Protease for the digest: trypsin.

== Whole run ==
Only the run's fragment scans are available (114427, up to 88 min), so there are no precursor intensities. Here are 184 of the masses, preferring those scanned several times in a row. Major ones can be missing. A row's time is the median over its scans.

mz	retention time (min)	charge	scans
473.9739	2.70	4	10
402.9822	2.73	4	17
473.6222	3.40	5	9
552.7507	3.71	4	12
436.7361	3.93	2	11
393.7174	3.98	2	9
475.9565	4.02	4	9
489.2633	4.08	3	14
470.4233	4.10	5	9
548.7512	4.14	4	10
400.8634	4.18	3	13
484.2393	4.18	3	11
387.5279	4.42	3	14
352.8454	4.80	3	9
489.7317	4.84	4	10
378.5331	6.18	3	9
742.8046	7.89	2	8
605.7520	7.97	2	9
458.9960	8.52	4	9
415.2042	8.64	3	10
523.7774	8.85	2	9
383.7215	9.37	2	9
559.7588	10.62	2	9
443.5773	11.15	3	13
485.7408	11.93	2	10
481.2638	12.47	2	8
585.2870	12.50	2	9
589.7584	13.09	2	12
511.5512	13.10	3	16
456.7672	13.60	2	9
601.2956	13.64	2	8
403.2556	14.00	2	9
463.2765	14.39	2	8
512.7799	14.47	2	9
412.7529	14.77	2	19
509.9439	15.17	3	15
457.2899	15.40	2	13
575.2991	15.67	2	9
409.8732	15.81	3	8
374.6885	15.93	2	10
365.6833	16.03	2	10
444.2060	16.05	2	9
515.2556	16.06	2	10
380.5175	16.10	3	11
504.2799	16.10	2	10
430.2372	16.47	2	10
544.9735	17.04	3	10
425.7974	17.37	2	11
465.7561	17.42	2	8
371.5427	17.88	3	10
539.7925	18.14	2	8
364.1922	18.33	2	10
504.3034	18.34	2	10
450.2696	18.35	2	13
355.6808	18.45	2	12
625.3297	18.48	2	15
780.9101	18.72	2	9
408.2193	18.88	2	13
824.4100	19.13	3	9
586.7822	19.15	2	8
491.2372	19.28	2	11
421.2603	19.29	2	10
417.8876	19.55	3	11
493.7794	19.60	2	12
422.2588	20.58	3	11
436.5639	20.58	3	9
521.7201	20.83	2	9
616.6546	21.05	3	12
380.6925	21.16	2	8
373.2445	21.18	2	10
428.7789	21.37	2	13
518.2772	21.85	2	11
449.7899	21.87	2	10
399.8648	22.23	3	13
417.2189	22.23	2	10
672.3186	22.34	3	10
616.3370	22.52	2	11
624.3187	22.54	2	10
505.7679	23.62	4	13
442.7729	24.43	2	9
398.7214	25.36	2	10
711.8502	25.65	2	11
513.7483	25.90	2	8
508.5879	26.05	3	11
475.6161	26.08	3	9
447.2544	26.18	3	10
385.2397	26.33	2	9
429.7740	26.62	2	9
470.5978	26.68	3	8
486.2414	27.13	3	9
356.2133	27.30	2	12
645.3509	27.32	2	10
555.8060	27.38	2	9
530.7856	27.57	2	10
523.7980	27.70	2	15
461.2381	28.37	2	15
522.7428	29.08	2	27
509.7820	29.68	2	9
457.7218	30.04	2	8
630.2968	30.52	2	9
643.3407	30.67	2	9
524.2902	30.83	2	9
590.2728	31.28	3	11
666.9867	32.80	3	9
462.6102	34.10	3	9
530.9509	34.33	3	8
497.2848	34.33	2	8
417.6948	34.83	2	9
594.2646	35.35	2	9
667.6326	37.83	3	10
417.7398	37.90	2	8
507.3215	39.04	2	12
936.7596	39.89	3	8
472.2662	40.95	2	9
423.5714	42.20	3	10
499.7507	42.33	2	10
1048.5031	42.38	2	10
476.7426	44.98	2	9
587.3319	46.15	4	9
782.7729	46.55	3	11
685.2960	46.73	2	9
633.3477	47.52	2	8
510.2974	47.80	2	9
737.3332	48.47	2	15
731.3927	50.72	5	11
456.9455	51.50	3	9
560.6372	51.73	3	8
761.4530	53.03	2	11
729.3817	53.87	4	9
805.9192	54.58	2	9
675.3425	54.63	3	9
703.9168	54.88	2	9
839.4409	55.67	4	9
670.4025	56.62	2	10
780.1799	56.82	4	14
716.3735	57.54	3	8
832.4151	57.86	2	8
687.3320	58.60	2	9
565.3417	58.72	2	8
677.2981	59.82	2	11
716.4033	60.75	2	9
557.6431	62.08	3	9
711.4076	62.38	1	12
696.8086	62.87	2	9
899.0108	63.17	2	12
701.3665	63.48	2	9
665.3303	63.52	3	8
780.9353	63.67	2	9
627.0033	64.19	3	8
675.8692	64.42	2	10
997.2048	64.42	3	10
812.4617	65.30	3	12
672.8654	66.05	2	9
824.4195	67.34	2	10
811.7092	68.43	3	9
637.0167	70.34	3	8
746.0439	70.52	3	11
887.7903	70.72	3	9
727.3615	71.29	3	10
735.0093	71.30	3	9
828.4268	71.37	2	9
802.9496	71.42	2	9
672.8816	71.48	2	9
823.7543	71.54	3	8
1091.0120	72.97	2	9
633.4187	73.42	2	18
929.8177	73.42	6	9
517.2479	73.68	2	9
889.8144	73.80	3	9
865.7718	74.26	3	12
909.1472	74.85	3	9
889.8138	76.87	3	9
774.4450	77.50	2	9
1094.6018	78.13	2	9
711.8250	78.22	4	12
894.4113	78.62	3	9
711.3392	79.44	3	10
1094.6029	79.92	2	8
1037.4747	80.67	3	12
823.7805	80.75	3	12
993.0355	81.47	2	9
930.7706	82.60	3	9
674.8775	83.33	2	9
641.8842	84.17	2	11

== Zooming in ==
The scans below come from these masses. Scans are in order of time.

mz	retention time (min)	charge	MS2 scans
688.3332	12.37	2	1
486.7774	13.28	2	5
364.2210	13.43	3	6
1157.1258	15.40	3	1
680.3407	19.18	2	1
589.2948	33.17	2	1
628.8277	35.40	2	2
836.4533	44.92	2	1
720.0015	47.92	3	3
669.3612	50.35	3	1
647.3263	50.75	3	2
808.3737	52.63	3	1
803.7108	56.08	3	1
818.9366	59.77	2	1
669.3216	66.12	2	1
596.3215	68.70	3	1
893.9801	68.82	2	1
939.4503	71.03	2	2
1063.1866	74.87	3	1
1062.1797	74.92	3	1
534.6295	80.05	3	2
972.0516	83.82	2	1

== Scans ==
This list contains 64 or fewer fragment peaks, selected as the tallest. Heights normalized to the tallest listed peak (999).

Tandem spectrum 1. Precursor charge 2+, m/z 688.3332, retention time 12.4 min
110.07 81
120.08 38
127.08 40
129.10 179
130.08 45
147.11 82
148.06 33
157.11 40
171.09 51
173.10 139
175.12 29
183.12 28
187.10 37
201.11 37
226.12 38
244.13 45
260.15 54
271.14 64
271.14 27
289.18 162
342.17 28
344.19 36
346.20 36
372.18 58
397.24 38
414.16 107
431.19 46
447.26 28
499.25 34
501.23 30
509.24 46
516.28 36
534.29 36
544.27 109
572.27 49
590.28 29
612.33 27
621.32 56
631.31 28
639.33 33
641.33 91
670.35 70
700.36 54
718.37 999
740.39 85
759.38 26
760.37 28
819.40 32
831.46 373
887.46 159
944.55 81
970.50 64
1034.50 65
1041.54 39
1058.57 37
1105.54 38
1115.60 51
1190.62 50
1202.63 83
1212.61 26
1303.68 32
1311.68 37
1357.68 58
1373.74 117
Peptide call: VGNAM[Oxidation]FVDEHLK
Est. probability: 65%
Ions assigned: 110.07 is imm(H); 120.08 is imm(F); 271.14 is b3; 342.17 is b4; 509.24 is y8-NH3 2+; 544.27 is y9-H2O 2+; 641.33 is y5; 740.39 is y6; 887.46 is y7; 970.50 is y8-CH4SO; 1034.50 is y8; 1041.54 is y9-CH4SO; 1105.54 is y9

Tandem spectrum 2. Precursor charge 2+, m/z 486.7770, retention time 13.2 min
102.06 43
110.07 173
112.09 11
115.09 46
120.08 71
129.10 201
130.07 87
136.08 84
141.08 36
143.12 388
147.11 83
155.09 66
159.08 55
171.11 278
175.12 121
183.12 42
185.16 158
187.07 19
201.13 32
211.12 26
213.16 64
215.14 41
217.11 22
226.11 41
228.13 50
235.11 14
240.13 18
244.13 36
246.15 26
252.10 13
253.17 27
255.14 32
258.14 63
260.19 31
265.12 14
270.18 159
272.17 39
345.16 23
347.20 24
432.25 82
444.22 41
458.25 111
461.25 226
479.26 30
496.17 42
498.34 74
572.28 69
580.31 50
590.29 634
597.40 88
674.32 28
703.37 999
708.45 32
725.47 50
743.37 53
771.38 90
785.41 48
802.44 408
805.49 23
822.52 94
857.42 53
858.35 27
Peptide call: GLVLENTAR
Est. probability: 99%
Ions assigned: 102.06 is imm(E); 112.09 is imm(R-NH3); 143.12 is a2; 171.11 is b2; 175.12 is y1; 213.16 is int LV; 246.15 is y2; 270.18 is b3; 347.20 is y3; 444.22 is y4-NH3; 461.25 is y4; 572.28 is y5-H2O; 590.29 is y5; 703.37 is y6; 785.41 is y7-NH3; 802.44 is y7

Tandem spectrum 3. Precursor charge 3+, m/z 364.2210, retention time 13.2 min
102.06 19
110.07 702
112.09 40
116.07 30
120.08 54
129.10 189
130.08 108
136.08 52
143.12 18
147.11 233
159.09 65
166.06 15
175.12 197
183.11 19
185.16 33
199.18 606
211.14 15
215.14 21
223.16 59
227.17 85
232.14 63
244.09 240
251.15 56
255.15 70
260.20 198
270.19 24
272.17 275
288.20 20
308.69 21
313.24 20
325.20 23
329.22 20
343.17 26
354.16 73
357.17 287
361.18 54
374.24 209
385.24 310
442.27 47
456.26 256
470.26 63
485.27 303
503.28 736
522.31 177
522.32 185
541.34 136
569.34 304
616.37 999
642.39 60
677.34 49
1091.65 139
Peptide call: LLFTLENLK
Est. probability: 95%
Ions assigned: 102.06 is imm(E); 120.08 is imm(F); 129.10 is y1-H2O; 147.11 is y1; 199.18 is a2; 215.14 is int TL; 227.17 is b2; 244.09 is int EN; 260.20 is y2; 308.69 is y5 2+; 357.17 is int LEN; 374.24 is b3; 470.26 is int LENL; 485.27 is y4-H2O; 503.28 is y4; 616.37 is y5

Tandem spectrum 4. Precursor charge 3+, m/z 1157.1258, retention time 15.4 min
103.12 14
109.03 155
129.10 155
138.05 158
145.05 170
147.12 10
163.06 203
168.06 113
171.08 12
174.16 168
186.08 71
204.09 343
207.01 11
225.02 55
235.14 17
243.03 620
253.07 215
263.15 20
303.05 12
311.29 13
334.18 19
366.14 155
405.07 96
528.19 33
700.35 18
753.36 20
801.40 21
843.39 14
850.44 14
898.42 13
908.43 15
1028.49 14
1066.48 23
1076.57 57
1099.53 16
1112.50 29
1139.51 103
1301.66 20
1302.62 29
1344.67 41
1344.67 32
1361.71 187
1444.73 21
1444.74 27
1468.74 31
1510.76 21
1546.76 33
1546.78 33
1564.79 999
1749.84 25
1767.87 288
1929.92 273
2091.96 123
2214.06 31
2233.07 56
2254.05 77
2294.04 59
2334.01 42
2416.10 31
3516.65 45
Peptide call: unknown

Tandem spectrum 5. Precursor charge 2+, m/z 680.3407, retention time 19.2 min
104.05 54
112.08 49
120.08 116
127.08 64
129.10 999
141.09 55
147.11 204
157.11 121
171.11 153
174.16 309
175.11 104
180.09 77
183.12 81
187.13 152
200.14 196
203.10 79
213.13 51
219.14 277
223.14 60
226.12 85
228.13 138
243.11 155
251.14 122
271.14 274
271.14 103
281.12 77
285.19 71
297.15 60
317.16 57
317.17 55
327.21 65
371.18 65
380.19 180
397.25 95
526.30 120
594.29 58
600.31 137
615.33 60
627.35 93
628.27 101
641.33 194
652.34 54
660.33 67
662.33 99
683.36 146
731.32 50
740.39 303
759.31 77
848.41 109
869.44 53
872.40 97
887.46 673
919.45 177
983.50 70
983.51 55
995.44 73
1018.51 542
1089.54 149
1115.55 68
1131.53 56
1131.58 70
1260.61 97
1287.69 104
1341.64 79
Peptide call: VGNAMFVDEHLK
Est. probability: 99%
Ions assigned: 120.08 is imm(F); 129.10 is a2; 271.14 is b3; 380.19 is int EHL; 526.30 is y4; 641.33 is y5; 740.39 is y6; 887.46 is y7; 1018.51 is y8; 1089.54 is y9; 1260.61 is y11

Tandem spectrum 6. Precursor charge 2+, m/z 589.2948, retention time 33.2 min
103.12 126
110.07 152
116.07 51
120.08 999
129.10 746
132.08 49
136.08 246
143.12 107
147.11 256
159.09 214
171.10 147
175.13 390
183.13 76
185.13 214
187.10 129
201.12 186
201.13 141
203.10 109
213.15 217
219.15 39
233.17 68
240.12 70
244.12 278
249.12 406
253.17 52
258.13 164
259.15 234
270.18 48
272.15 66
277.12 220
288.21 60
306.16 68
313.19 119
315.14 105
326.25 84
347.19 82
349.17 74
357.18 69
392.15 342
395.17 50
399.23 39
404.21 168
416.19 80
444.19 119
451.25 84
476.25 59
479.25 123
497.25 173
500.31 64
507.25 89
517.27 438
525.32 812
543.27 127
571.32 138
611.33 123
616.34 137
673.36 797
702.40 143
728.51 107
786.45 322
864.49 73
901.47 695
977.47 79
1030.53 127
Peptide call: FEDLGVGGLDR
Est. probability: 99%
Ions assigned: 120.08 is imm(F); 249.12 is a2; 270.18 is int LGV; 277.12 is b2; 392.15 is b3; 507.25 is y10-NH3 2+; 517.27 is y5; 616.34 is y6; 673.36 is y7; 786.45 is y8; 901.47 is y9

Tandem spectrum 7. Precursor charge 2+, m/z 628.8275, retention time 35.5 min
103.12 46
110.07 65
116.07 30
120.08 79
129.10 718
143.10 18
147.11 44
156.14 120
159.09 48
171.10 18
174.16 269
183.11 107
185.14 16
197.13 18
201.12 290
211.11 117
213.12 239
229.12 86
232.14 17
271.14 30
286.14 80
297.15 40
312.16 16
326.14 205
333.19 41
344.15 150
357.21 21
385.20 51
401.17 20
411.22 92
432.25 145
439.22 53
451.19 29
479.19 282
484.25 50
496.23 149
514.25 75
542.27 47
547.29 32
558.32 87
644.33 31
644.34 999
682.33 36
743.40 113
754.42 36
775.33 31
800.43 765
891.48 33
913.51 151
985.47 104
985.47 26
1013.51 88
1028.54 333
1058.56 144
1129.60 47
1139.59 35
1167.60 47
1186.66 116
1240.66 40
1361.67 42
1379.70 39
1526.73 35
Peptide call: EVDIGVPDVTGR
Est. probability: 99%
Ions assigned: 197.13 is int VP; 201.12 is a2; 211.11 is b2-H2O; 229.12 is b2; 232.14 is y2; 286.14 is int DIG; 312.16 is int VPD; 333.19 is y3; 344.15 is b3; 411.22 is int VPDV; 432.25 is y4; 439.22 is b4-H2O; 514.25 is b5; 547.29 is y5; 644.34 is y6; 743.40 is y7; 800.43 is y8; 913.51 is y9; 1028.54 is y10

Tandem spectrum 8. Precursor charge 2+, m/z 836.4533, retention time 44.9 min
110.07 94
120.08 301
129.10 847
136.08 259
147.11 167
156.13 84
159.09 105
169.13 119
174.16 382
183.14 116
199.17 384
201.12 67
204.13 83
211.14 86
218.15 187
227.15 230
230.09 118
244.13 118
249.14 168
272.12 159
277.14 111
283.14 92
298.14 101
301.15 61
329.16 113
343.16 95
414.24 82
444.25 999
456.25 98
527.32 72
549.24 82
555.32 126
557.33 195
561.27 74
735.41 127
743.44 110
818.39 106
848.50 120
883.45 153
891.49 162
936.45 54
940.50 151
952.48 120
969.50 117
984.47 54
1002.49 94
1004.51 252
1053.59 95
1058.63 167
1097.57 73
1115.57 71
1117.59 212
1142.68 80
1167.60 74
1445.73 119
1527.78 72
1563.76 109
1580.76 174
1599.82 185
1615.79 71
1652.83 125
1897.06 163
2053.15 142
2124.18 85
Peptide call: LLGGDVINM[Oxidation]SVIPEAK
Est. probability: 99%
Ions assigned: 129.10 is y1-H2O; 201.12 is y2-NH3; 218.15 is y2; 272.12 is int GDV; 298.14 is int PEA; 343.16 is int LGGD; 444.25 is y4; 456.25 is b5; 527.32 is a6; 555.32 is b6; 557.33 is y5; 743.44 is y7; 1004.51 is y9; 1097.57 is b11-H2O; 1115.57 is b11; 1117.59 is y10; 1445.73 is y14

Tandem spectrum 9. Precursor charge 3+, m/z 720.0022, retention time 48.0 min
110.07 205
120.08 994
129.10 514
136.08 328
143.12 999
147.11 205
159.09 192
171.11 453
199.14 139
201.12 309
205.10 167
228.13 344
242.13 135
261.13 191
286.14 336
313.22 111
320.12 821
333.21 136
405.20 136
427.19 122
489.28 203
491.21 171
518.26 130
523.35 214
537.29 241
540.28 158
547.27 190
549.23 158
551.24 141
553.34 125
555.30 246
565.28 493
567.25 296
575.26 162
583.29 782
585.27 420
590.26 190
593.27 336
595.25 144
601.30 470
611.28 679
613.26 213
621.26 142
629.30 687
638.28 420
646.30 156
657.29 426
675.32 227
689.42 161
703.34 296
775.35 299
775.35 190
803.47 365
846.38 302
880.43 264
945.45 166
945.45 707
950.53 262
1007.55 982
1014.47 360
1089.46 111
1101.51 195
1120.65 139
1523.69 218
Peptide call: no peptide assigned

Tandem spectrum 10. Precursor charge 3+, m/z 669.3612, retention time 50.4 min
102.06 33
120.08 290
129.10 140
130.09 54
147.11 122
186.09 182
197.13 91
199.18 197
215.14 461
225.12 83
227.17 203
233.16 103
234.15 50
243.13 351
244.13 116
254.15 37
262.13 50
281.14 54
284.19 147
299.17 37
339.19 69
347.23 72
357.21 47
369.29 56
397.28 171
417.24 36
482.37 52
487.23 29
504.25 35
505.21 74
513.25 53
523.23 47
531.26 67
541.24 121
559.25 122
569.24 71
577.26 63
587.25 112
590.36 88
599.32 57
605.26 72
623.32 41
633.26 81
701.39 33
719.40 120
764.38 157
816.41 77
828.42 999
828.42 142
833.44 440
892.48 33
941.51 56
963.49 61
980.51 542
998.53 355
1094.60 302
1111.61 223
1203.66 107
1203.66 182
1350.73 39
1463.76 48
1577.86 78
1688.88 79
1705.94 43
Peptide call: ANIQLN[Deamidated]FPTLKPYDEIK isolated at M+1
Est. probability: 30%
Other contenders: ANIQLNFPTLKPYDEIK isolated at M+2, 30%; ANIQ[Deamidated]LNFPTLKPYDEIK isolated at M+1, 25%
The 1 Da shift has two readings: isotope or deamidation.
Ions assigned, assuming the first: 102.06 is imm(E); 120.08 is imm(F); 130.09 is y1-NH3; 147.11 is y1; 186.09 is b2; 244.13 is y4-NH3 2+; 299.17 is b3; 764.38 is y6; 892.48 is y7; 1203.66 is y10; 1350.73 is y11; 1688.88 is y14-H2O

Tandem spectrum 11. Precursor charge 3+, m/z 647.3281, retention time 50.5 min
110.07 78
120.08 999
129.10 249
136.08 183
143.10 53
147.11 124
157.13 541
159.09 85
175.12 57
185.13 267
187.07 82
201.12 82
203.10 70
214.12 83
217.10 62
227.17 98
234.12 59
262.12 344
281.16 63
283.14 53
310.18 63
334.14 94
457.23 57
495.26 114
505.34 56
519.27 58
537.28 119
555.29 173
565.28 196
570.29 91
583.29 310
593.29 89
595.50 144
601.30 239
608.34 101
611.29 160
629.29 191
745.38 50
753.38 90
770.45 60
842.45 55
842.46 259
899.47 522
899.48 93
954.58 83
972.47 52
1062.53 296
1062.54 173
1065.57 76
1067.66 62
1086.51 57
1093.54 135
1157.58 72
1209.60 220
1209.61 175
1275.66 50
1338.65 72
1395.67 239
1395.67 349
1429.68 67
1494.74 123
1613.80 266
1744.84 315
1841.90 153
Peptide call: ALFNVGEFYGPHLANYK
Est. probability: 99%
Ions assigned: 110.07 is imm(H); 120.08 is imm(F); 129.10 is y1-H2O; 136.08 is imm(Y); 157.13 is a2; 185.13 is b2; 187.07 is int GE; 214.12 is int NV; 234.12 is int FN-CO; 262.12 is int FN; 310.18 is y2; 334.14 is int GEF; 495.26 is y4; 608.34 is y5; 842.45 is y7; 899.47 is y8; 1062.54 is y9; 1209.60 is y10; 1338.65 is y11; 1395.67 is y12; 1494.74 is y13

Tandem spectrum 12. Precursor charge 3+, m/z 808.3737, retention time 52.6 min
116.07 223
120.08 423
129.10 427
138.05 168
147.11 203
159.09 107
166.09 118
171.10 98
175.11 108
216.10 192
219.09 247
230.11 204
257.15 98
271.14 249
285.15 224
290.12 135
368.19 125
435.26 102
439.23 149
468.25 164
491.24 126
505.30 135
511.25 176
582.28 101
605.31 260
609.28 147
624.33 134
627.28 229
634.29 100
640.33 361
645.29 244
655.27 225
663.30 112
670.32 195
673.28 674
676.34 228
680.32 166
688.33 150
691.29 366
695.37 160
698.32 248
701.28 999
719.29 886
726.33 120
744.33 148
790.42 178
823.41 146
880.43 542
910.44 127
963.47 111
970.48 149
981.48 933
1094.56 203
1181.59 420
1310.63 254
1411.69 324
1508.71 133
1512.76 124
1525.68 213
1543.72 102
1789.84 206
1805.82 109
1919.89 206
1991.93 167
Peptide call: GGVAM[Oxidation]AMYNTTESITGFAHSSFK
Est. probability: 50%
Other contenders: GGVAMAM[Oxidation]YNTTESITGFAHSSFK, 50%
The fragments leave the site open.
Ions assigned, assuming the first: 120.08 is imm(F); 147.11 is y1; 285.15 is b4; 290.12 is int AM[Oxidation]A; 368.19 is b5-CH4SO; 439.23 is b6-CH4SO; 468.25 is y4; 491.24 is y9 2+; 605.31 is y5; 676.34 is y6; 823.41 is y7; 880.43 is y8; 963.47 is y9-H2O; 981.48 is y9; 1094.56 is y10; 1181.59 is y11; 1310.63 is y12; 1411.69 is y13; 1512.76 is y14; 1525.68 is b15-H2O; 1789.84 is y16; 1991.93 is y18

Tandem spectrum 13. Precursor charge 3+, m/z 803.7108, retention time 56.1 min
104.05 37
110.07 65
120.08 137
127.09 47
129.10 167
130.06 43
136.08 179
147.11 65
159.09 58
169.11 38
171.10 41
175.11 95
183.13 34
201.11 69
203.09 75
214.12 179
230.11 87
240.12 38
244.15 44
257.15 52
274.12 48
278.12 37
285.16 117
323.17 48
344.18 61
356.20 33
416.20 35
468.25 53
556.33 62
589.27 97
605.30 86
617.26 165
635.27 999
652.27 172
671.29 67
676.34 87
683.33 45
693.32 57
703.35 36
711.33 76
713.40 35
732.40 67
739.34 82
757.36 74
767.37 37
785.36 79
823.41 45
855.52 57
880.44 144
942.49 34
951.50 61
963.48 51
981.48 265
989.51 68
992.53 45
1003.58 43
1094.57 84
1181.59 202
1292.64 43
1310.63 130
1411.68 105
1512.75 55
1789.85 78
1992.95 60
Peptide call: GGVAMAMYNTTESITGFAHSSFK isolated at M+2
Est. probability: 99%
Ions assigned: 104.05 is imm(M); 110.07 is imm(H); 120.08 is imm(F); 136.08 is imm(Y); 147.11 is y1; 214.12 is b3; 274.12 is int AMA; 285.16 is b4; 416.20 is b5; 468.25 is y4; 605.30 is y5; 676.34 is y6; 823.41 is y7; 880.44 is y8; 963.48 is y9-H2O; 981.48 is y9; 1094.57 is y10; 1181.59 is y11; 1292.64 is y12-H2O; 1310.63 is y12; 1411.68 is y13; 1512.75 is y14; 1789.85 is y16

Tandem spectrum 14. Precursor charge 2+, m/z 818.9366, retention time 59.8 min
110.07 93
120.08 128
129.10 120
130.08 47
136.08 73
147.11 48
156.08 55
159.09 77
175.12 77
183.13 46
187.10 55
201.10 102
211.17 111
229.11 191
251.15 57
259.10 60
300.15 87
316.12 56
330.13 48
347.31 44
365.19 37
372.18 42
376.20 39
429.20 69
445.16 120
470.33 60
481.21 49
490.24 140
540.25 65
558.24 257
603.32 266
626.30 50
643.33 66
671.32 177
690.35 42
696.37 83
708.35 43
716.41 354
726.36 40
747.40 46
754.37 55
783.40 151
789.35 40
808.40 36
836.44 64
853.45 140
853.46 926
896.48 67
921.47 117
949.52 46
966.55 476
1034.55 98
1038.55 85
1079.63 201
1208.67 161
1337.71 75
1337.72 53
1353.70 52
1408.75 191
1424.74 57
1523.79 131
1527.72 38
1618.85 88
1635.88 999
Peptide call: IDAEELIHLINSNR
Est. probability: 99%
Ions assigned: 110.07 is imm(H); 175.12 is y1; 251.15 is int IH; 372.18 is int EEL; 376.20 is y3; 429.20 is b4; 445.16 is int DAEE; 490.24 is y4; 558.24 is b5; 603.32 is y5; 643.33 is a6; 671.32 is b6; 696.37 is y12-NH3 2+; 716.41 is y6; 836.44 is y7-NH3; 853.46 is y7; 921.47 is b8; 949.52 is y8-NH3; 966.55 is y8; 1034.55 is b9; 1079.63 is y9; 1208.67 is y10; 1337.72 is y11; 1408.75 is y12; 1523.79 is y13

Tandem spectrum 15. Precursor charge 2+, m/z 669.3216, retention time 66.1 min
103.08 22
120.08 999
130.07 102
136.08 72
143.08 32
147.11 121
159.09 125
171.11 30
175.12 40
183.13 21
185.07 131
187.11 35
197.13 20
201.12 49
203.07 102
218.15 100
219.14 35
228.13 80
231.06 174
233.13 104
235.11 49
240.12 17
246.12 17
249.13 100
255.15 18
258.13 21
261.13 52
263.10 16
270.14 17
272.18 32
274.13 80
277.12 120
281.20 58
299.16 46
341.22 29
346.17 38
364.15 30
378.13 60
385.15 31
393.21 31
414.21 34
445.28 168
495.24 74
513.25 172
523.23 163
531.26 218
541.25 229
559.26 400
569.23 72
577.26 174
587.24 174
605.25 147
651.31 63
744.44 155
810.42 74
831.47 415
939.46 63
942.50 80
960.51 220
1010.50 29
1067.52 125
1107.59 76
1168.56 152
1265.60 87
Peptide call: DDFESWLNLAK
Est. probability: 99%
Ions assigned: 120.08 is imm(F); 203.07 is a2; 218.15 is y2; 231.06 is b2; 341.22 is int LNL; 364.15 is int FES; 378.13 is b3; 414.21 is int WLN; 445.28 is y4; 744.44 is y6; 831.47 is y7; 942.50 is y8-H2O; 960.51 is y8

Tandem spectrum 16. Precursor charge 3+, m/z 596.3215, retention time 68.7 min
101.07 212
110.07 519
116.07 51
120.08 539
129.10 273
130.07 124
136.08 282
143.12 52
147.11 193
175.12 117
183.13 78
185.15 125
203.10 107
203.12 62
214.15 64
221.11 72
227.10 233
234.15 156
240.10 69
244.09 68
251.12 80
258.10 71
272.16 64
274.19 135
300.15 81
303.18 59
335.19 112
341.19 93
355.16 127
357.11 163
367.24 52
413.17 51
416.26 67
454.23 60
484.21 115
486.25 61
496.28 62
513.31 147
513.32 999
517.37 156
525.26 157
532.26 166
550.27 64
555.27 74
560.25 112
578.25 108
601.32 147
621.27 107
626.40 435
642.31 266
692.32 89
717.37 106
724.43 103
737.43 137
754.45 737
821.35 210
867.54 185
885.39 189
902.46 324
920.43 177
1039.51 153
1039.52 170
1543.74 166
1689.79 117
Peptide call: FMDQVAEVIQLPLQR
Est. probability: 99%
Ions assigned: 101.07 is imm(Q); 120.08 is imm(F); 175.12 is y1; 251.12 is a2; 303.18 is y2; 416.26 is y3; 513.32 is y4; 621.27 is b5; 626.40 is y5; 692.32 is b6; 737.43 is y6-NH3; 754.45 is y6; 821.35 is b7; 867.54 is y7; 920.43 is b8

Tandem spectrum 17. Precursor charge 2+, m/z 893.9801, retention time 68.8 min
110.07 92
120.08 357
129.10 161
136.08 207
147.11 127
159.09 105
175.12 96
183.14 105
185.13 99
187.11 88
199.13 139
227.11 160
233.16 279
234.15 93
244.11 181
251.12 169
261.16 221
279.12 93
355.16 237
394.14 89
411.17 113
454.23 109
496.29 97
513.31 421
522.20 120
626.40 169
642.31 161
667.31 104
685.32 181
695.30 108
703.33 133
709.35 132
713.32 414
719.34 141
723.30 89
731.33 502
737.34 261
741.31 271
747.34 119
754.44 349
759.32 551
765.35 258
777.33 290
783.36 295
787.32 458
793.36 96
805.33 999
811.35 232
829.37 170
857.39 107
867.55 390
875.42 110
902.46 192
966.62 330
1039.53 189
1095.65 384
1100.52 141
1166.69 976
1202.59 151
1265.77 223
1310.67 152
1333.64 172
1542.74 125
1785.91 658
The same neutral mass as scan 16, in a different charge state and at about the same time. The peaks in common include scan 16's y1, y4, y5 and y7.
Peptide call: FMDQVAEVIQLPLQR
Est. probability: 99%
Ions assigned: 120.08 is imm(F); 175.12 is y1; 251.12 is a2; 279.12 is b2; 394.14 is b3; 496.29 is y4-NH3; 513.31 is y4; 522.20 is b4; 626.40 is y5; 867.55 is y7; 966.62 is y8; 1095.65 is y9; 1166.69 is y10; 1265.77 is y11

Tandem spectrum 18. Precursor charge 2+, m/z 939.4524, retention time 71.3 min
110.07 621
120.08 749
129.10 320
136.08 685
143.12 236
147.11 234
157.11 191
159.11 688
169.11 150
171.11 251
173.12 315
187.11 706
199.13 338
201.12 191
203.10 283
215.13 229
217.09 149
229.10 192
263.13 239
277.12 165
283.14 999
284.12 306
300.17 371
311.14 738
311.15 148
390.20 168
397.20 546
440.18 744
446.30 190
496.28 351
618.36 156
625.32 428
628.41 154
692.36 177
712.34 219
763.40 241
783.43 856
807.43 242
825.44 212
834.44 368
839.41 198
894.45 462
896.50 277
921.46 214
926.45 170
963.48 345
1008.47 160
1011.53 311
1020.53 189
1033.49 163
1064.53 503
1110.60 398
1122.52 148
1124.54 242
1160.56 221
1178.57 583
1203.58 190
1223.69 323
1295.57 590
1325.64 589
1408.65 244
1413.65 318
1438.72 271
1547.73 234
Peptide call: YFELFNTEAAMDSIVK
Est. probability: 99%
Ions assigned: 120.08 is imm(F); 136.08 is imm(Y); 283.14 is a2; 311.14 is b2; 390.20 is int FEL; 440.18 is b3; 446.30 is y4; 692.36 is y6; 763.40 is y7; 834.44 is y8; 963.48 is y9; 1064.53 is y10; 1160.56 is y11-H2O; 1178.57 is y11; 1325.64 is y12; 1438.72 is y13

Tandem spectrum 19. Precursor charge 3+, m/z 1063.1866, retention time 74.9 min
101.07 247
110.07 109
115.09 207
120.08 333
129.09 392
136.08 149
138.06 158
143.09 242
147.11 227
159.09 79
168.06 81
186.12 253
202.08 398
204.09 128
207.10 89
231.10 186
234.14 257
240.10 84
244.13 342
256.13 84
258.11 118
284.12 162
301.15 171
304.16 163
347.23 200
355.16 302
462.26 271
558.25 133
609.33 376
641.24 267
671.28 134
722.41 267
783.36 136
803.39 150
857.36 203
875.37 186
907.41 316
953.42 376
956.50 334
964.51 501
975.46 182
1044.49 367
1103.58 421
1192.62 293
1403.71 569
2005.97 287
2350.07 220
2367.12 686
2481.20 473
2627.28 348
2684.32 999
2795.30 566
Peptide call: AATEQGFLFVDGHDFTQQEVNQLFDLSK isolated at M+3
Est. probability: 85%
Ions assigned: 101.07 is imm(Q); 110.07 is imm(H); 115.09 is a2; 120.08 is imm(F); 231.10 is int TE; 234.14 is y2; 240.10 is int EQ-H2O; 244.13 is b3; 258.11 is int EQ; 347.23 is y3; 355.16 is b4-H2O; 462.26 is y4; 558.25 is b6; 609.33 is y5; 722.41 is y6; 964.51 is y8; 1192.62 is y10; 2005.97 is y17; 2367.12 is y20; 2627.28 is y22; 2684.32 is y23

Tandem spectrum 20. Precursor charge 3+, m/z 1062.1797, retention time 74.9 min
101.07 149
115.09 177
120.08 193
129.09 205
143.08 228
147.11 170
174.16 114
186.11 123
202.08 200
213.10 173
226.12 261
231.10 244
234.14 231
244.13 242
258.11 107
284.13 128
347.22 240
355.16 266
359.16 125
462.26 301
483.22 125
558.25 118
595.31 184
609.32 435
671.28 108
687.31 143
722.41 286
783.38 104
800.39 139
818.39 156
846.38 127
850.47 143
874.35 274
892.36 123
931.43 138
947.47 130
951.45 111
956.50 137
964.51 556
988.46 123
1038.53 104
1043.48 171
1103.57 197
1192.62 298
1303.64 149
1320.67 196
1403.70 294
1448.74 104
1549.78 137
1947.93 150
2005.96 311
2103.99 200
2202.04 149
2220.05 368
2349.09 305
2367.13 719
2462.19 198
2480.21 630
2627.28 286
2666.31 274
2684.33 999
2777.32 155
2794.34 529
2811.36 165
Peptide call: AATEQGFLFVDGHDFTQQEVNQLFDLSK
Est. probability: 99%
Ions assigned: 101.07 is imm(Q); 115.09 is a2; 120.08 is imm(F); 143.08 is b2; 226.12 is b3-H2O; 231.10 is int TE; 234.14 is y2; 244.13 is b3; 258.11 is int EQ; 347.22 is y3; 355.16 is b4-H2O; 359.16 is int TEQ; 462.26 is y4; 483.22 is b5-H2O; 558.25 is b6; 609.32 is y5; 687.31 is b7-H2O; 722.41 is y6; 800.39 is b8-H2O; 850.47 is y7; 947.47 is b9-H2O; 964.51 is y8; 988.46 is b18-NH3 2+; 1192.62 is y10; 1303.64 is y11-NH3; 1320.67 is y11; 1448.74 is y12; 1549.78 is y13; 2005.96 is y17; 2103.99 is y18-NH3; 2202.04 is y19-H2O; 2220.05 is y19; 2349.09 is y20-H2O; 2367.13 is y20; 2462.19 is y21-H2O; 2480.21 is y21; 2627.28 is y22; 2666.31 is y23-H2O; 2684.33 is y23; 2794.34 is y24-H2O

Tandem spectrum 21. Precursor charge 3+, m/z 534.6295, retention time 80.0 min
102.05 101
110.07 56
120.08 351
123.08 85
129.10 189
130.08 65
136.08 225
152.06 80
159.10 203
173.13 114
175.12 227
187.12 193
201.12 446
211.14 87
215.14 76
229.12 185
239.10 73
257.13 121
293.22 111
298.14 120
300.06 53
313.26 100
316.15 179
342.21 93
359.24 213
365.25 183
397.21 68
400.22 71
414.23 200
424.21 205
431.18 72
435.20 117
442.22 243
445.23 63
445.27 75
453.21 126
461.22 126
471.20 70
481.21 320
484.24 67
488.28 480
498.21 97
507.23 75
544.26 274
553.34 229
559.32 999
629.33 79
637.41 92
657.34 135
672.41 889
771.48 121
Peptide call: LDSIDISSVLAEAIR
Est. probability: 99%
Ions assigned: 102.05 is imm(E); 175.12 is y1; 229.12 is b2; 298.14 is b3-H2O; 316.15 is b3; 342.21 is y3-NH3; 359.24 is y3; 431.18 is int DSID; 488.28 is y4; 544.26 is b5; 559.32 is y5; 657.34 is b6; 672.41 is y6; 771.48 is y7

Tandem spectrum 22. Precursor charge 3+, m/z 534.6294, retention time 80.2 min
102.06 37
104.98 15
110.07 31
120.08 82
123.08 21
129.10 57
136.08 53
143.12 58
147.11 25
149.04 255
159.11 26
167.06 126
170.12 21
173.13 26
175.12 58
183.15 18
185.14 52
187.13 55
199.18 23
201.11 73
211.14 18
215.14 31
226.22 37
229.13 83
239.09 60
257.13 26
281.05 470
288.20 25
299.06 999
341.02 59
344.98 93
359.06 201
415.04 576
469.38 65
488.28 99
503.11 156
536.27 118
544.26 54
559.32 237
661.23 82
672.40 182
The same precursor as scan 21 and at about the same time. Recurring here: scan 21's b5, y1, y4, y5 and y6.
Peptide call: LDSIDISSVLAEAIR
Est. probability: 90%
Ions assigned: 102.06 is imm(E); 175.12 is y1; 288.20 is y2; 488.28 is y4; 544.26 is b5; 559.32 is y5; 672.40 is y6

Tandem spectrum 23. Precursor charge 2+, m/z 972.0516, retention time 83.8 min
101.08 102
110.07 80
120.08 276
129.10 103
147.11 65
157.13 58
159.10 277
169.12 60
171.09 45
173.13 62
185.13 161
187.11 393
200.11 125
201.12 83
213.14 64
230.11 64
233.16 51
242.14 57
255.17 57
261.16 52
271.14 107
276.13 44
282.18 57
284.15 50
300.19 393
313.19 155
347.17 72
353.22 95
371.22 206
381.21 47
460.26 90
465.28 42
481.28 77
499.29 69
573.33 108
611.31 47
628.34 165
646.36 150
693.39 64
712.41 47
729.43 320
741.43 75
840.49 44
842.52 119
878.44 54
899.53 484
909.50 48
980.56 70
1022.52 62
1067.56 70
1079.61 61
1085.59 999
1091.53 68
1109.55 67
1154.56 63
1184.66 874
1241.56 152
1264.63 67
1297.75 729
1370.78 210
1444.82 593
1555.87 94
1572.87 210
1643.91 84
Peptide call: SVLAQFLVDAGIRPVSIAS
Est. probability: 99%
Ions assigned: 120.08 is imm(F); 173.13 is int SI-CO; 187.11 is b2; 201.12 is int SI; 233.16 is int FL-CO; 261.16 is int FL; 276.13 is int QF; 282.18 is b3-H2O; 300.19 is b3; 313.19 is int LAQ; 347.17 is int AQF; 353.22 is b4-H2O; 460.26 is int LAQF; 481.28 is b5-H2O; 499.29 is b5; 573.33 is y6; 628.34 is b6-H2O; 646.36 is b6; 712.41 is y7-NH3; 729.43 is y7; 741.43 is b7-H2O; 842.52 is y8; 899.53 is y9; 1085.59 is y11; 1184.66 is y12; 1297.75 is y13; 1370.78 is b13; 1444.82 is y14; 1572.87 is y15; 1643.91 is y16

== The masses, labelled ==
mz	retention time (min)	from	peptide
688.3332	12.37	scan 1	VGNAM[Oxidation]FVDEHLK (uncertain)
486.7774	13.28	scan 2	GLVLENTAR
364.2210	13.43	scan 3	LLFTLENLK
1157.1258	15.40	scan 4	not assigned
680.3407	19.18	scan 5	VGNAMFVDEHLK
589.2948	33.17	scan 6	FEDLGVGGLDR
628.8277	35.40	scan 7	EVDIGVPDVTGR
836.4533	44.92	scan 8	LLGGDVINM[Oxidation]SVIPEAK
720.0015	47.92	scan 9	not assigned
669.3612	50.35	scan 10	ANIQLN[Deamidated]FPTLKPYDEIK isolated at M+1 (uncertain)
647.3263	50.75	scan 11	ALFNVGEFYGPHLANYK
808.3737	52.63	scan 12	GGVAM[Oxidation]AMYNTTESITGFAHSSFK (site uncertain)
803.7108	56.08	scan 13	GGVAMAMYNTTESITGFAHSSFK isolated at M+2
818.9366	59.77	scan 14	IDAEELIHLINSNR
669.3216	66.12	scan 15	DDFESWLNLAK
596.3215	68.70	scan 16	FMDQVAEVIQLPLQR
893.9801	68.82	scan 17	FMDQVAEVIQLPLQR
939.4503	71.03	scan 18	YFELFNTEAAMDSIVK
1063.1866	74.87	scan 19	AATEQGFLFVDGHDFTQQEVNQLFDLSK isolated at M+3
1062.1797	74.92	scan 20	AATEQGFLFVDGHDFTQQEVNQLFDLSK
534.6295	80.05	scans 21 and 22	LDSIDISSVLAEAIR
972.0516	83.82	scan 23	SVLAQFLVDAGIRPVSIAS